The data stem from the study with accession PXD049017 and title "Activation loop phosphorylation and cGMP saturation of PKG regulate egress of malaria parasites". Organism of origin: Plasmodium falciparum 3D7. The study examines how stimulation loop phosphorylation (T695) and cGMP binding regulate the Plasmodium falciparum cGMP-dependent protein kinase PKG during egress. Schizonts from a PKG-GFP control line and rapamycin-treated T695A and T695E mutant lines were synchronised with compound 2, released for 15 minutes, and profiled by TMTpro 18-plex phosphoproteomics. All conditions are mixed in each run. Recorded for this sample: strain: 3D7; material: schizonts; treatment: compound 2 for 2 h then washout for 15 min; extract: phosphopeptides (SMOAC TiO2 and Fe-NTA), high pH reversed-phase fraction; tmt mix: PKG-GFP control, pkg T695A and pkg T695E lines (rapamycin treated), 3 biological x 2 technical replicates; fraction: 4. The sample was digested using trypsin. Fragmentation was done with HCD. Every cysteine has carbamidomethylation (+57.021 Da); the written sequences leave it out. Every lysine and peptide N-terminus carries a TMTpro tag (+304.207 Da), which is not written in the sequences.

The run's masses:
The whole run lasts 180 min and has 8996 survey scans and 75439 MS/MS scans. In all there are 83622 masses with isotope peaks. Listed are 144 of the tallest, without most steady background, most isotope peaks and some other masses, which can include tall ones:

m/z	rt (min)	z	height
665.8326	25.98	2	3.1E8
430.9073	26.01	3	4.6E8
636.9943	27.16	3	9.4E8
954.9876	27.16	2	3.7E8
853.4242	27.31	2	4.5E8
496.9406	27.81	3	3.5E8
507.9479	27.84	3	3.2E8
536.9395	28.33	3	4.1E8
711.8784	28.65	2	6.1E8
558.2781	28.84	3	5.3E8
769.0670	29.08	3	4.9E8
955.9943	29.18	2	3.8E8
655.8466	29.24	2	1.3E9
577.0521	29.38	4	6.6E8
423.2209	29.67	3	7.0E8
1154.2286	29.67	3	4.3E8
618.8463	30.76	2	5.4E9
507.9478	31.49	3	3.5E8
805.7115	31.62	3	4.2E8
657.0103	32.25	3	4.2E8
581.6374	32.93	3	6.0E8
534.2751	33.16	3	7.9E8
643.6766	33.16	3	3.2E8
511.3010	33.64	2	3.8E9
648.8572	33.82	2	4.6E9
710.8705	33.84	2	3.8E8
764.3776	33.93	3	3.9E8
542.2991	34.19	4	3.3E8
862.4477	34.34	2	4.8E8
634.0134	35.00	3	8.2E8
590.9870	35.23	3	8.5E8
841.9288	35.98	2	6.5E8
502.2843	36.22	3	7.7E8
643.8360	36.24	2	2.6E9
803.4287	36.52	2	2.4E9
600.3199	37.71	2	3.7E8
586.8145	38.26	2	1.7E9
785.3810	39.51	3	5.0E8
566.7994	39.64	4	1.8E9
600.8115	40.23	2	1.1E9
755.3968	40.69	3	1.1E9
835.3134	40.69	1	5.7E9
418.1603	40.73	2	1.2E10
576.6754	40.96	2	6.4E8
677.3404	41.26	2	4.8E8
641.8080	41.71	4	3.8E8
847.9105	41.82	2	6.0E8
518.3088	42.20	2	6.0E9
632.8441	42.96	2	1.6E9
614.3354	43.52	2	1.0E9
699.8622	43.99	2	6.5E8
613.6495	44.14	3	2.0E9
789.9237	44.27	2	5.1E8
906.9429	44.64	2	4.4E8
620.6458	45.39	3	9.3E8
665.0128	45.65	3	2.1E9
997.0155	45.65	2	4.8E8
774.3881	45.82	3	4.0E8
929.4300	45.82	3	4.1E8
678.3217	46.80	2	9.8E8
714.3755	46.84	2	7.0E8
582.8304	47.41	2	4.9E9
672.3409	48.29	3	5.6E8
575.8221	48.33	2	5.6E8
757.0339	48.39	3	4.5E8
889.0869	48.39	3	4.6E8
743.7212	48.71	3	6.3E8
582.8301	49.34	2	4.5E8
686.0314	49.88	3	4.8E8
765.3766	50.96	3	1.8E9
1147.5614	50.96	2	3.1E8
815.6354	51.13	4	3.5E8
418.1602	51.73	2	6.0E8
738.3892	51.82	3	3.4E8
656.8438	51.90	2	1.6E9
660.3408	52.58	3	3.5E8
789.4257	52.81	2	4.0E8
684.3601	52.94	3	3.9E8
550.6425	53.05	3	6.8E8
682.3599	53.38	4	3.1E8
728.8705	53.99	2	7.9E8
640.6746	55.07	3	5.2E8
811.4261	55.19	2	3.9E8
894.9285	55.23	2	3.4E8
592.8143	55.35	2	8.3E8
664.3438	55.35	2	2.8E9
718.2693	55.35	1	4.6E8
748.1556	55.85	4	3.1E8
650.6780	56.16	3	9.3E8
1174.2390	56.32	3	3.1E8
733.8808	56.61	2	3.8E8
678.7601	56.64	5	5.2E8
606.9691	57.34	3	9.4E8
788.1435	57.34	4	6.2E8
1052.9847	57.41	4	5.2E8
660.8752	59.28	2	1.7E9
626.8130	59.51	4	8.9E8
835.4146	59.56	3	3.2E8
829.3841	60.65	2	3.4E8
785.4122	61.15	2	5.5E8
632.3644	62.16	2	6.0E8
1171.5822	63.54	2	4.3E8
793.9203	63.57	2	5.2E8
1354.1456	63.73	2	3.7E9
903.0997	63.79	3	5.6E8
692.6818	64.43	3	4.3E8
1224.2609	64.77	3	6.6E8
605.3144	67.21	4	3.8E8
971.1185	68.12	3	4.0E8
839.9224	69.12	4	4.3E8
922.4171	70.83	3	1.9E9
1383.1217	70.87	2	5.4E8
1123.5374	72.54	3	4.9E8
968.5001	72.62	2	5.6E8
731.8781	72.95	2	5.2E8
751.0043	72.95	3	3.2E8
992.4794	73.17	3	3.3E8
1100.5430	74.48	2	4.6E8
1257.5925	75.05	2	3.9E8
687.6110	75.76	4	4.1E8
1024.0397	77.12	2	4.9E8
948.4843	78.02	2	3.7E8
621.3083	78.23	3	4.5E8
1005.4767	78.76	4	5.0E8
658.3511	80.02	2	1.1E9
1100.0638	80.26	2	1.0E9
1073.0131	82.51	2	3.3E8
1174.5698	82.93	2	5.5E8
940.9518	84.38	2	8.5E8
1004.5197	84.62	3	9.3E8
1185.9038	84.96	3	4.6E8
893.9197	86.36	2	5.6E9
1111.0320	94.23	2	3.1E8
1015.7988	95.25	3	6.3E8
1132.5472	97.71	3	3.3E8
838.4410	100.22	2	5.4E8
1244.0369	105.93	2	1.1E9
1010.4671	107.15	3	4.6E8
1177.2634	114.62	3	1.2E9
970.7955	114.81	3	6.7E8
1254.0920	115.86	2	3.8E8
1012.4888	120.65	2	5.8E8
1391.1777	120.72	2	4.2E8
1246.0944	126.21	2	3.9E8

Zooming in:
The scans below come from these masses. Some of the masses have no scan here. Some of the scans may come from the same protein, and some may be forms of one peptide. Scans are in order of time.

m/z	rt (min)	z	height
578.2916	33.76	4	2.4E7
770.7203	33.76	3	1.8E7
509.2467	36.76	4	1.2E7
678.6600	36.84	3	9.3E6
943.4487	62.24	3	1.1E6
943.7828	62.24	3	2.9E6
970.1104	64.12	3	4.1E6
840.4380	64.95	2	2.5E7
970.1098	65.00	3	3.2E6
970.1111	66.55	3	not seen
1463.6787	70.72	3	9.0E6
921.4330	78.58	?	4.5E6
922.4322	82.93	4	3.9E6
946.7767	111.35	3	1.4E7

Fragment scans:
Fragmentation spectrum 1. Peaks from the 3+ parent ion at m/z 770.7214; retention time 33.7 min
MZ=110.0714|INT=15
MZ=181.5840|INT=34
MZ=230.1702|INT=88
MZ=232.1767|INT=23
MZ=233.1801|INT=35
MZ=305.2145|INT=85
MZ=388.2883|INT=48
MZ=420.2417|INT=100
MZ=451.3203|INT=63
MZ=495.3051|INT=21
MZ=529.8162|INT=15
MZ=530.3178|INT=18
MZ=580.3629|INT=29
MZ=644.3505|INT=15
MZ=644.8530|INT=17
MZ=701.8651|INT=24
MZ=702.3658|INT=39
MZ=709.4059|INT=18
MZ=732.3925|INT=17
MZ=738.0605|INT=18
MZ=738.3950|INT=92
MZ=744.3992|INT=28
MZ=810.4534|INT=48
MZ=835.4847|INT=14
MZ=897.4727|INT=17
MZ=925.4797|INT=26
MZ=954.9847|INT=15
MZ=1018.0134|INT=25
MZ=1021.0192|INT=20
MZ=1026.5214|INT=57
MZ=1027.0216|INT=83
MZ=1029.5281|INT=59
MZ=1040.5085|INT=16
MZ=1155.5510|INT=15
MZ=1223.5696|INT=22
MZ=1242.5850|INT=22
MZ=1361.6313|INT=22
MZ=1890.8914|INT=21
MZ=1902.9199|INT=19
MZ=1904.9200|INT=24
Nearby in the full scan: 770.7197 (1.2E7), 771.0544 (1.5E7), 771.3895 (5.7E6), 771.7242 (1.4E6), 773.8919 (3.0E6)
Sequence: DKHS[Phospho]NDDTEEK [0.99]
Peak identities: 110.0714 Imm-H | 305.2145 cleaved tag | 420.2417 b1 | 451.3203 y1 | 495.3051 b3^2 | 529.8162 b4-H3PO4^2 | 530.3178 b4-H3PO4^2 isotope | 580.3629 y2 | 644.3505 b6-H3PO4^2 | 644.8530 b6-H3PO4^2 isotope | 701.8651 b7-H3PO4^2 | 702.3658 b7-H3PO4^2 isotope | 709.4059 y3 | 738.0605 precursor-H3PO4^3 | 810.4534 y4 | 925.4797 y5 | 1040.5085 y6 | 1223.5696 y8-H3PO4

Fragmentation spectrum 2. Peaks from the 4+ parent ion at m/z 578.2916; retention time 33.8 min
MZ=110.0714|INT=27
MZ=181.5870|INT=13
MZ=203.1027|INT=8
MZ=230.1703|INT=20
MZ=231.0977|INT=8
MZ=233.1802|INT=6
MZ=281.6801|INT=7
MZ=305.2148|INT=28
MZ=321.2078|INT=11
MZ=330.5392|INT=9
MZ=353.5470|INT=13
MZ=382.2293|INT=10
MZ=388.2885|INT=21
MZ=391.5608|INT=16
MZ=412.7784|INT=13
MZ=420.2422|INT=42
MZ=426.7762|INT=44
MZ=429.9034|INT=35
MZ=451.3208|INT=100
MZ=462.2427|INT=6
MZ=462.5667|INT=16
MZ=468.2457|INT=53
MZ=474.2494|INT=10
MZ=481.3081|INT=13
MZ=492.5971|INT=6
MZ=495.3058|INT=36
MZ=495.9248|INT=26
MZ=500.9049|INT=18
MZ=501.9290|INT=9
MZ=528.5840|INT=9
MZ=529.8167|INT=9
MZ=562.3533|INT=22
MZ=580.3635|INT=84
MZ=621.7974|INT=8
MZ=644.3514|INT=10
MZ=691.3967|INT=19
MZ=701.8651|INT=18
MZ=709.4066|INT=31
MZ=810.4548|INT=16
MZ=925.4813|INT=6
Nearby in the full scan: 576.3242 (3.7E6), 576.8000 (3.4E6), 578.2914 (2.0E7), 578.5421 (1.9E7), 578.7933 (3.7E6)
The same neutral mass as scan 1, at another charge and at about the same time. Recurring here: scan 1's b1, b3^2, y1, y2, y3, y4 and y5.
Sequence: DKHS[Phospho]NDDTEEK [0.99]
Peak identities: 110.0714 Imm-H | 203.1027 int. TE-CO | 231.0977 int. TE | 281.6801 y2-H2O^2 | 305.2148 cleaved tag | 330.5392 b3^3 | 420.2422 b1 | 426.7762 b2^2 | 451.3208 y1 | 462.5667 b6^3 | 495.3058 b3^2 | 500.9049 b7^3 | 529.8167 b4-H3PO4^2 | 562.3533 y2-H2O | 580.3635 y2 | 644.3514 b6-H3PO4^2 | 691.3967 y3-H2O | 701.8651 b7-H3PO4^2 | 709.4066 y3 | 810.4548 y4 | 925.4813 y5

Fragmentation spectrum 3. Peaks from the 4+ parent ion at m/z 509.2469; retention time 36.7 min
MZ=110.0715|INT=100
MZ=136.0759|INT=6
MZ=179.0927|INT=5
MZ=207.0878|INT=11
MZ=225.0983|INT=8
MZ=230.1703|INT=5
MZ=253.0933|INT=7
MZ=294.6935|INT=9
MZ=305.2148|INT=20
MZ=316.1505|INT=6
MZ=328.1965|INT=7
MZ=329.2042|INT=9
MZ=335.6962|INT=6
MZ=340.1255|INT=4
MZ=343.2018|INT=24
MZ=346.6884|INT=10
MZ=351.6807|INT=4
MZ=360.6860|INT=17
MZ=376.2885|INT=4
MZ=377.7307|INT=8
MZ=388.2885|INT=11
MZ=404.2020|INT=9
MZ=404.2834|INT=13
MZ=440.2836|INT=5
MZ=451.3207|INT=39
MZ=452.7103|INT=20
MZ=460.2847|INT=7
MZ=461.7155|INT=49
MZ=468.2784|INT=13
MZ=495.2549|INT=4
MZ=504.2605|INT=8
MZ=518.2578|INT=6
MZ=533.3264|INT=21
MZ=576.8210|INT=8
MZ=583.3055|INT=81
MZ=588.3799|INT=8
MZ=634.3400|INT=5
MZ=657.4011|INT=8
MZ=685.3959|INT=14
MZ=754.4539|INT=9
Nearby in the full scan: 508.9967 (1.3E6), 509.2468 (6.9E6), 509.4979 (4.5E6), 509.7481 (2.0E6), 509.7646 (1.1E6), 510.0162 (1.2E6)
Sequence: YDHSDIM[Oxidation]PS[Phospho]HK [0.99]
Peak identities: 110.0715 Imm-H | 136.0759 Imm-Y | 207.0878 int. HS-H2O | 225.0983 int. HS | 253.0933 int. DH | 294.6935 y2^2 | 305.2148 cleaved tag | 316.1505 int. SDI | 329.2042 y3-H3PO4^2 | 340.1255 int. DHS | 351.6807 b3-H2O^2 | 360.6860 b3^2 | 377.7307 y4-H3PO4^2 | 404.2020 b4^2 | 440.2836 a1 | 451.3207 y1 | 452.7103 b5-H2O^2 | 461.7155 b5^2 | 468.2784 b1 | 518.2578 b6^2 | 583.3055 b2 | 588.3799 y2 | 657.4011 y3-H3PO4 | 754.4539 y4-H3PO4

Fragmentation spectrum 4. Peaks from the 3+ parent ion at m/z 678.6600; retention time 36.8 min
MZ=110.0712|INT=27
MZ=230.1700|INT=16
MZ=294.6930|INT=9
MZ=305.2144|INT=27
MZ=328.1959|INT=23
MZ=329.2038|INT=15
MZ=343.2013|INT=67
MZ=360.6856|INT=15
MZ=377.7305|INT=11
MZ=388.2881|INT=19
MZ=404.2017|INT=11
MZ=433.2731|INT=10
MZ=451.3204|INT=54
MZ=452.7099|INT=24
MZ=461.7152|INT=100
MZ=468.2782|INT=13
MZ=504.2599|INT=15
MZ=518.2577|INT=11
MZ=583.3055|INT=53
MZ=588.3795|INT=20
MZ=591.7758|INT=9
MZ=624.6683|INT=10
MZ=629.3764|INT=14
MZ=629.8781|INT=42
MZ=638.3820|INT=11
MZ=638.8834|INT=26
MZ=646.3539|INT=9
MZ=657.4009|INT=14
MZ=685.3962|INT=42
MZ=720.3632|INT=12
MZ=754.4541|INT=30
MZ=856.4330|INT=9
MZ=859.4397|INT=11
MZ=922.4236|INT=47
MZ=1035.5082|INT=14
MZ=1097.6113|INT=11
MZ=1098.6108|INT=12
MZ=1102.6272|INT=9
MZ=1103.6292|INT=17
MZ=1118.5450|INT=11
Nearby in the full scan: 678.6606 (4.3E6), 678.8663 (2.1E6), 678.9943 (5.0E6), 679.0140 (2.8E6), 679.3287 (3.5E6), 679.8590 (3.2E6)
Same neutral mass as scan 3, in a different charge state and at about the same time. Recurring here: that scan's b2, b3^2, b4^2, b5^2, b6^2, y1, y2 and y2^2.
Sequence: YDHSDIM[Oxidation]PS[Phospho]HK [0.99]
Peak identities: 110.0712 Imm-H | 294.6930 y2^2 | 305.2144 cleaved tag | 329.2038 y3-H3PO4^2 | 360.6856 b3^2 | 377.7305 y4-H3PO4^2 | 404.2017 b4^2 | 451.3204 y1 | 452.7099 b5-H2O^2 | 461.7152 b5^2 | 468.2782 b1 | 518.2577 b6^2 | 583.3055 b2 | 588.3795 y2 | 591.7758 b7^2 | 657.4009 y3-H3PO4 | 720.3632 b3 | 754.4541 y4-H3PO4 | 922.4236 b5 | 1035.5082 b6 | 1118.5450 b7-CH4SO

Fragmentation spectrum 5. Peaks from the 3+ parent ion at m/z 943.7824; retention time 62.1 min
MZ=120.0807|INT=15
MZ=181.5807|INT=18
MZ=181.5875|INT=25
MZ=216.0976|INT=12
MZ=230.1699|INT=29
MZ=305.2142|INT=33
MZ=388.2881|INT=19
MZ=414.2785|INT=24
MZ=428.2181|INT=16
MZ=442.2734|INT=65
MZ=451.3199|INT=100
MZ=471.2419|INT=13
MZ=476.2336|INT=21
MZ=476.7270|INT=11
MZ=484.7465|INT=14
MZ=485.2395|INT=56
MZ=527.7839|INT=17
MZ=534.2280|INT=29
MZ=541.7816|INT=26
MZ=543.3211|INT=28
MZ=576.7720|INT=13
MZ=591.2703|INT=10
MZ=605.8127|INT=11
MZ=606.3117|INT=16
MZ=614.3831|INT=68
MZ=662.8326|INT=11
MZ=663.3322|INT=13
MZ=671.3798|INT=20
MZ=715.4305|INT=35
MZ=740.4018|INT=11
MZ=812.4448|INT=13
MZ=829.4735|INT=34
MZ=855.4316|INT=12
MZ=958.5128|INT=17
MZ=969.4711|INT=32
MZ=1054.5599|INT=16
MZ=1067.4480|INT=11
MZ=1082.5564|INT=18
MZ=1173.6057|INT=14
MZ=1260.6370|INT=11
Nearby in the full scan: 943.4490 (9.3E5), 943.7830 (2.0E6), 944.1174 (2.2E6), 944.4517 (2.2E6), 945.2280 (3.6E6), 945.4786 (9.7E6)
Sequence: HTQS[Phospho]N[Deamidated]NIQNFSSQENTYK [0.85]
Peak identities: 120.0807 Imm-F | 216.0976 int. SQ | 305.2142 cleaved tag | 414.2785 a1 | 428.2181 b5-H3PO4^2 | 442.2734 b1 | 451.3199 y1 | 485.2395 b6-H3PO4^2 | 534.2280 b6^2 | 541.7816 b7-H3PO4^2 | 543.3211 b2 | 605.8127 b8-H3PO4^2 | 614.3831 y2 | 662.8326 b9-H3PO4^2 | 663.3322 b9-H3PO4^2 isotope | 671.3798 b3 | 715.4305 y3 | 740.4018 b4-H3PO4 | 812.4448 y4-NH3 | 829.4735 y4 | 855.4316 b5-H3PO4 | 958.5128 y5 | 969.4711 b6-H3PO4 | 1067.4480 b6 | 1082.5564 b7-H3PO4 | 1173.6057 y7 | 1260.6370 y8

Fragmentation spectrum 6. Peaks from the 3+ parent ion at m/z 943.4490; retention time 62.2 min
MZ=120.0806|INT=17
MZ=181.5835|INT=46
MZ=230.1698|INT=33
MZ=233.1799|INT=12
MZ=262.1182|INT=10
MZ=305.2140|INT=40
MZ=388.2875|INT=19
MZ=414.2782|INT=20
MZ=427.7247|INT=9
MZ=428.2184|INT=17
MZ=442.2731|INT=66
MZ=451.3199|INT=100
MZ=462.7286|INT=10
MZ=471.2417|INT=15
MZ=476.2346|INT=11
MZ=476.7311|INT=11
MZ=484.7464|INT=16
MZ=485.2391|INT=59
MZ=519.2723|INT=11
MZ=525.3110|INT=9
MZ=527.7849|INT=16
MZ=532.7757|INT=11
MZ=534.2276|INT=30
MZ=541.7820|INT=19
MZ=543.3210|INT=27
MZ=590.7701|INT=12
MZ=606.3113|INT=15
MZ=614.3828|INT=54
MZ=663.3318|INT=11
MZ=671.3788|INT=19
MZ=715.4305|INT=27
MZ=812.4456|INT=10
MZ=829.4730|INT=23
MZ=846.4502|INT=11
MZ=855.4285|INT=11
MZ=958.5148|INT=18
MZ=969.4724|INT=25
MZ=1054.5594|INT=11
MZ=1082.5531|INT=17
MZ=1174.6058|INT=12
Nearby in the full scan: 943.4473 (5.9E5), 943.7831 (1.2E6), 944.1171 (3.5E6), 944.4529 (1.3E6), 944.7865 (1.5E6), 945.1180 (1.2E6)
Relative to scan 5, this peptide measures about 1.00 Da lighter. Recurring here: scan 5's b1, b2, b3, y1, y2, y3, y4 and y5.
Sequence: HTQS[Phospho]NNIQNFSSQENTYK [0.55]; HTQSNNIQNFS[Phospho]SQENTYK [0.25]; HTQSNNIQNFSS[Phospho]QENTYK [0.20]
Peak identities under the best match: 120.0806 Imm-F | 262.1182 int. NF | 305.2140 cleaved tag | 414.2782 a1 | 427.7247 b5-H3PO4^2 | 442.2731 b1 | 451.3199 y1 | 484.7464 b6-H3PO4^2 | 525.3110 b2-H2O | 543.3210 b2 | 614.3828 y2 | 671.3788 b3 | 715.4305 y3 | 812.4456 y4-NH3 | 829.4730 y4 | 958.5148 y5

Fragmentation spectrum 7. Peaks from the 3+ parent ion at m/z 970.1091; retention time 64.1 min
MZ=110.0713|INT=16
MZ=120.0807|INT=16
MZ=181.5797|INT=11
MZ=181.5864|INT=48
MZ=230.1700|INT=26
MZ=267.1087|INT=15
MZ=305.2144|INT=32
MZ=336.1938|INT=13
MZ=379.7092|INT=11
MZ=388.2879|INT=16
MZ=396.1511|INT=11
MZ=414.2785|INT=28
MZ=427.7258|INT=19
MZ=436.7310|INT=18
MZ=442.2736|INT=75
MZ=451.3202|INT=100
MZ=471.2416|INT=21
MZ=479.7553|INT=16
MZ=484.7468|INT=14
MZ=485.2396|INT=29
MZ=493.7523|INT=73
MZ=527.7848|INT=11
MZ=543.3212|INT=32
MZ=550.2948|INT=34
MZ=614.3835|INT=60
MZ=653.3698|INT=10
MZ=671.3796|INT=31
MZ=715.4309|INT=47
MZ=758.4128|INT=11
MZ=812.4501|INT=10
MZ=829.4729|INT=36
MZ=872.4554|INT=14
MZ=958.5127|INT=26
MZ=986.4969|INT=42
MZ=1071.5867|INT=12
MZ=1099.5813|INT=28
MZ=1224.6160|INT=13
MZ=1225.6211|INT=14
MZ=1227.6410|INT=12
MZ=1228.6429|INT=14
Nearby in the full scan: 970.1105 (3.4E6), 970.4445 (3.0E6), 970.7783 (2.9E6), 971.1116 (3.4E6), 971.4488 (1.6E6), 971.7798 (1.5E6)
Against scan 5, this peptide measures about 78.98 Da heavier. The peaks in common include that scan's b1, b2, b3, y1, y2, y3, y4 and y5.
Sequence: HTQSNNIQNFS[Phospho]S[Phospho]QENTYK [0.99]
Peak identities: 110.0713 Imm-H | 120.0807 Imm-F | 305.2144 cleaved tag | 336.1938 b3^2 | 379.7092 b4^2 | 414.2785 a1 | 427.7258 b5-H2O^2 | 436.7310 b5^2 | 442.2736 b1 | 451.3202 y1 | 484.7468 b6-H2O^2 | 485.2396 b6-NH3^2 | 493.7523 b6^2 | 543.3212 b2 | 550.2948 b7^2 | 614.3835 y2 | 653.3698 b3-H2O | 671.3796 b3 | 715.4309 y3 | 758.4128 b4 | 812.4501 y4-NH3 | 829.4729 y4 | 872.4554 b5 | 958.5127 y5 | 986.4969 b6 | 1071.5867 a7 | 1099.5813 b7 | 1227.6410 b8 | 1228.6429 b8 isotope

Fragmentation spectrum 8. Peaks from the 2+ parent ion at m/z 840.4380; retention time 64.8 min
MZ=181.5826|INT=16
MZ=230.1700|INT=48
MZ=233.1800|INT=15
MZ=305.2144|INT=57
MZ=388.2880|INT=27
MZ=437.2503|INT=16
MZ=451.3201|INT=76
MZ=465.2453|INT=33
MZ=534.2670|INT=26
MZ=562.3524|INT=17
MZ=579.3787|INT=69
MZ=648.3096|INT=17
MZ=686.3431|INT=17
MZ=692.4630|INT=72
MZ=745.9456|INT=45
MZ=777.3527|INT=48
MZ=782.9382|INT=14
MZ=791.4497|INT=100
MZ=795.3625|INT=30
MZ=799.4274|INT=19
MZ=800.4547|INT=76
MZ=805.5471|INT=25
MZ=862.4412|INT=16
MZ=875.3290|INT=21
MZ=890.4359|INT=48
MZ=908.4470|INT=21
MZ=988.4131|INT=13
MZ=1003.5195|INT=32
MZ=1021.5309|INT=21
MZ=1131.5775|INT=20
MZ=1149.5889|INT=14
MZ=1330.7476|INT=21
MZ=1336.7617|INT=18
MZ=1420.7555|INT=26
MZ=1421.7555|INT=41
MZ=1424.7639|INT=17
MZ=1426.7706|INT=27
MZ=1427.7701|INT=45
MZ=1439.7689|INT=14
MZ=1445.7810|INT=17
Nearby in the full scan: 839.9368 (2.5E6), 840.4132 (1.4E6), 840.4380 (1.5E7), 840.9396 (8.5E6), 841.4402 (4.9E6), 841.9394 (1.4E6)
Sequence: CS[Phospho]NEIIQK [0.99]
Peak identities: 305.2144 cleaved tag | 437.2503 a1 | 451.3201 y1 | 465.2453 b1 | 534.2670 b2-H3PO4 | 562.3524 y2-NH3 | 579.3787 y2 | 648.3096 b3-H3PO4 | 692.4630 y3 | 777.3527 b4-H3PO4 | 791.4497 precursor-H3PO4^2 | 805.5471 y4 | 875.3290 b4 | 890.4359 b5-H3PO4 | 988.4131 b5 | 1003.5195 b6-H3PO4 | 1131.5775 b7-H3PO4

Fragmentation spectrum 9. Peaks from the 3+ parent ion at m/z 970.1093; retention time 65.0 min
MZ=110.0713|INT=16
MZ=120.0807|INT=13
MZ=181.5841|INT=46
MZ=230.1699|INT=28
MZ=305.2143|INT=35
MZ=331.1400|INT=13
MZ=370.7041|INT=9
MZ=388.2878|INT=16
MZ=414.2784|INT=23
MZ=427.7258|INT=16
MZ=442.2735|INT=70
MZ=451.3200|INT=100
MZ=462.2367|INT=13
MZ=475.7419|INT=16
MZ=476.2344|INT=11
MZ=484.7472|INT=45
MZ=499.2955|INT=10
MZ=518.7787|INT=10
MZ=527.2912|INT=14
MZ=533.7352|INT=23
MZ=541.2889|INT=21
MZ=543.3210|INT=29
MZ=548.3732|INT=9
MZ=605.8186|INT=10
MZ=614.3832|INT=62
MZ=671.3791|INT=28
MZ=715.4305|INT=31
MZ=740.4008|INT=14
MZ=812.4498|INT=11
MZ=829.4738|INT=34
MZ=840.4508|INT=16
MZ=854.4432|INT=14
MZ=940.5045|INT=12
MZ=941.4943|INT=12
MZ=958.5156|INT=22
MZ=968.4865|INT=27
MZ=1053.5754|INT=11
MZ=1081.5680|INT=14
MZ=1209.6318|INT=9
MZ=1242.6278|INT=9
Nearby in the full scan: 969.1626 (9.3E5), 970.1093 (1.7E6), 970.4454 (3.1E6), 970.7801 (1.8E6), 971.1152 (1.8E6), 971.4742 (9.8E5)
Same precursor as scan 7. A modification may sit on another residue here, which would move the fragments between the two sites. Shared peaks include scan 7's b1, b2, b3, y1, y2, y3, y4 and y5.
Sequence: HTQS[Phospho]NNIQNFS[Phospho]SQENTYK [0.65]; HTQS[Phospho]NNIQNFSS[Phospho]QENTYK [0.30]
Peak identities under the best match: 110.0713 Imm-H | 120.0807 Imm-F | 305.2143 cleaved tag | 370.7041 b4-H3PO4^2 | 414.2784 a1 | 427.7258 b5-H3PO4^2 | 442.2735 b1 | 451.3200 y1 | 484.7472 b6-H3PO4^2 | 533.7352 b6^2 | 541.2889 b7-H3PO4^2 | 543.3210 b2 | 614.3832 y2 | 671.3791 b3 | 715.4305 y3 | 740.4008 b4-H3PO4 | 812.4498 y4-NH3 | 829.4738 y4 | 854.4432 b5-H3PO4 | 940.5045 y5-H2O | 941.4943 y5-NH3 | 958.5156 y5 | 968.4865 b6-H3PO4 | 1081.5680 b7-H3PO4 | 1209.6318 b8-H3PO4 | 1242.6278 y8-H3PO4

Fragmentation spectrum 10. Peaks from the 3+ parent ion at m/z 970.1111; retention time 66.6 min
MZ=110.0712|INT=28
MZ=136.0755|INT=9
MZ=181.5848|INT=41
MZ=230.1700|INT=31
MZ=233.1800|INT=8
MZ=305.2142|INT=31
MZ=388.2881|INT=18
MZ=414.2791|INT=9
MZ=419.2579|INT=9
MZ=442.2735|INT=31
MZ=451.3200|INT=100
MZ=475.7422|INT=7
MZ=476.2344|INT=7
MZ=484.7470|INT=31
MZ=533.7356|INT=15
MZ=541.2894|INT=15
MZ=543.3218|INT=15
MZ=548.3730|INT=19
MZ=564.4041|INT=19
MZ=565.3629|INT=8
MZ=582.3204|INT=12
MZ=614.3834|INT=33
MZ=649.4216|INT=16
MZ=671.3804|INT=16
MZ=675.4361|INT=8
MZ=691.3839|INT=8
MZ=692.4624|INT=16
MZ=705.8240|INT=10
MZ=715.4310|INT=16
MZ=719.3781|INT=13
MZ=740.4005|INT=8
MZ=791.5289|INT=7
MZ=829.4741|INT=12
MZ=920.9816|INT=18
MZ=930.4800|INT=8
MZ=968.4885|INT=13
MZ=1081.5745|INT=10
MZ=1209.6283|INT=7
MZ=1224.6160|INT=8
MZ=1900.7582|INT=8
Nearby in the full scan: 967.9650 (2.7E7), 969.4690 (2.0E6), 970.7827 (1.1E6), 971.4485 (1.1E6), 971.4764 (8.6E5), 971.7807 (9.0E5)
The same precursor as scan 7, but 2 min later. A modification may sit on another residue here, which would move the fragments between the two sites. Recurring here: scan 7's b1, b2, b3, y1, y2, y3 and y4.
Sequence: HTQS[Phospho]NNIQNFS[Phospho]SQENTYK [0.55]; HTQS[Phospho]NNIQNFSS[Phospho]QENTYK [0.45]
Peak identities under the best match: 110.0712 Imm-H | 136.0755 Imm-Y | 305.2142 cleaved tag | 414.2791 a1 | 442.2735 b1 | 451.3200 y1 | 484.7470 b6-H3PO4^2 | 533.7356 b6^2 | 541.2894 b7-H3PO4^2 | 543.3218 b2 | 614.3834 y2 | 671.3804 b3 | 715.4310 y3 | 740.4005 b4-H3PO4 | 829.4741 y4 | 968.4885 b6-H3PO4 | 1081.5745 b7-H3PO4 | 1209.6283 b8-H3PO4

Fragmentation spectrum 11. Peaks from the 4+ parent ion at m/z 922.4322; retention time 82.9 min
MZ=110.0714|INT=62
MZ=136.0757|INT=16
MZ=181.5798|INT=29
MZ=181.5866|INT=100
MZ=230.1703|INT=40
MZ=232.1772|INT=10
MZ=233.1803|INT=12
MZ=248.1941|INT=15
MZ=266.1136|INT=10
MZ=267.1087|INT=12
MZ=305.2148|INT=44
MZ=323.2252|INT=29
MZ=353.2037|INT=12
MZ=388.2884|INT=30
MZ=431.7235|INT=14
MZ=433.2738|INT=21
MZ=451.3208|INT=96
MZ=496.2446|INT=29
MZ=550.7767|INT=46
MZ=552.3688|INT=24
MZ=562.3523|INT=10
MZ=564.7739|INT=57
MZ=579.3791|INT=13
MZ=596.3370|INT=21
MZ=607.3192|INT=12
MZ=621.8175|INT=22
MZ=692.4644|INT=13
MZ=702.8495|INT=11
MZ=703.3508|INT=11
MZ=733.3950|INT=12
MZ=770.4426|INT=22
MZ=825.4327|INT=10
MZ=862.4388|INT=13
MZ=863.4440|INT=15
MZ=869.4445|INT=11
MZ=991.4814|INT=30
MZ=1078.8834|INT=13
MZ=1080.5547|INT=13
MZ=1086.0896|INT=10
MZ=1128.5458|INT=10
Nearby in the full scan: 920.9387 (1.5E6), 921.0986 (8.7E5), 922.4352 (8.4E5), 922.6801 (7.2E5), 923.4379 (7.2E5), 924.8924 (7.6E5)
Sequence: QYHEEHIYES[Phospho]LGS[Phospho]KDS[Phospho]QDLQK [0.75]
Peak identities: 110.0714 Imm-H | 136.0757 Imm-Y | 267.1087 int. HE | 305.2148 cleaved tag | 431.7235 b4^2 | 433.2738 b1 | 451.3208 y1 | 496.2446 b5^2 | 562.3523 y2-NH3 | 564.7739 b6^2 | 579.3791 y2 | 596.3370 b2 | 692.4644 y3 | 702.8495 b8^2 | 703.3508 b8^2 isotope | 733.3950 b3 | 862.4388 b4 | 863.4440 b4 isotope | 991.4814 b5 | 1128.5458 b6

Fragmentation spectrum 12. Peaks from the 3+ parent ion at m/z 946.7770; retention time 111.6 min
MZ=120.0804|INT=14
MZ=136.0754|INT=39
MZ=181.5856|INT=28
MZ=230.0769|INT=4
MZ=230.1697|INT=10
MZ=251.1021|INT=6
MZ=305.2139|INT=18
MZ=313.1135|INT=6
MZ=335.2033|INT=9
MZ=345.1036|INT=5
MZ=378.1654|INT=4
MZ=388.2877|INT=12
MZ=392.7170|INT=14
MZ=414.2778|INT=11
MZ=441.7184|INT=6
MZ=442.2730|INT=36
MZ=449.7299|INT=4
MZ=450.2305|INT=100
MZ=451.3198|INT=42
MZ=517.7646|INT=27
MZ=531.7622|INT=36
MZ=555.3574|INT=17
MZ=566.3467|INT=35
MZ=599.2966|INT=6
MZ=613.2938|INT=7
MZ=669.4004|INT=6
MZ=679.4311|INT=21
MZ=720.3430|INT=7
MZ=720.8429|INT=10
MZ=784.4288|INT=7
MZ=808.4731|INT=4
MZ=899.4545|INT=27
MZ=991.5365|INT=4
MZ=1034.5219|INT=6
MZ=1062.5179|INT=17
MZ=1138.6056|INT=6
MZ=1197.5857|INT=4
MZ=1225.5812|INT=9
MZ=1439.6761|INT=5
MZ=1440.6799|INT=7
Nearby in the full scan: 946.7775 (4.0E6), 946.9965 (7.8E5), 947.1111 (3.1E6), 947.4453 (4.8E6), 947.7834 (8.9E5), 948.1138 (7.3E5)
Sequence: HINDDYYVDYFS[Phospho]NELDK [0.98]
Peak identities: 120.0804 Imm-F | 136.0754 Imm-Y | 230.0769 int. ND | 305.2139 cleaved tag | 335.2033 b3^2 | 345.1036 int. NDD | 378.1654 int. YVD | 392.7170 b4^2 | 414.2778 a1 | 441.7184 b5-NH3^2 | 442.2730 b1 | 450.2305 b5^2 | 451.3198 y1 | 531.7622 b6^2 | 555.3574 b2 | 566.3467 y2 | 613.2938 b7^2 | 669.4004 b3 | 679.4311 y3 | 720.3430 b9^2 | 720.8429 b9^2 isotope | 784.4288 b4 | 808.4731 y4 | 899.4545 b5 | 991.5365 y6-H3PO4 | 1034.5219 a6 | 1062.5179 b6 | 1138.6056 y7-H3PO4 | 1197.5857 a7 | 1225.5812 b7 | 1439.6761 b9 | 1440.6799 b9 isotope

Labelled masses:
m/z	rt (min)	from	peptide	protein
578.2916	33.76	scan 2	DKHS[Phospho]NDDTEEK	Malaria antigen (Q8IE65)
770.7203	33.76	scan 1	DKHS[Phospho]NDDTEEK	Malaria antigen (Q8IE65)
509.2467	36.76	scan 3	YDHSDIM[Oxidation]PS[Phospho]HK	Malaria antigen (Q8IE65)
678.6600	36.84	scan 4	YDHSDIM[Oxidation]PS[Phospho]HK	Malaria antigen (Q8IE65)
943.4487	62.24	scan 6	HTQS[Phospho]NNIQNFSSQENTYK (site uncertain)	Malaria antigen (Q8IE65)
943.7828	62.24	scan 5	HTQS[Phospho]N[Deamidated]NIQNFSSQENTYK	Malaria antigen (Q8IE65)
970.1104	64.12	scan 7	HTQSNNIQNFS[Phospho]S[Phospho]QENTYK	Malaria antigen (Q8IE65)
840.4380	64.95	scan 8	CS[Phospho]NEIIQK	Malaria antigen (Q8IE65)
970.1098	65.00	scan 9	HTQS[Phospho]NNIQNFS[Phospho]SQENTYK (site uncertain)	Malaria antigen (Q8IE65)
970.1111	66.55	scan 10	HTQS[Phospho]NNIQNFS[Phospho]SQENTYK (site uncertain)	Malaria antigen (Q8IE65)
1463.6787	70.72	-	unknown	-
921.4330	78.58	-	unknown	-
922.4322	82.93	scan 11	QYHEEHIYES[Phospho]LGS[Phospho]KDS[Phospho]QDLQK (uncertain)	Malaria antigen (Q8IE65), if the peptide is right
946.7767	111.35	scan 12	HINDDYYVDYFS[Phospho]NELDK	Malaria antigen (Q8IE65)

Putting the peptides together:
- Scans 1, 2, 3, 4, 5, 6, 7, 8, 9, 10 and 12: 5 peptides of Malaria antigen (PF3D7_1325400, Q8IE65). These scans cover residues 742-752, 986-996, 1214-1231, 1245-1252 and 1292-1308 of its 3519 residues. Scan 11 may belong here too.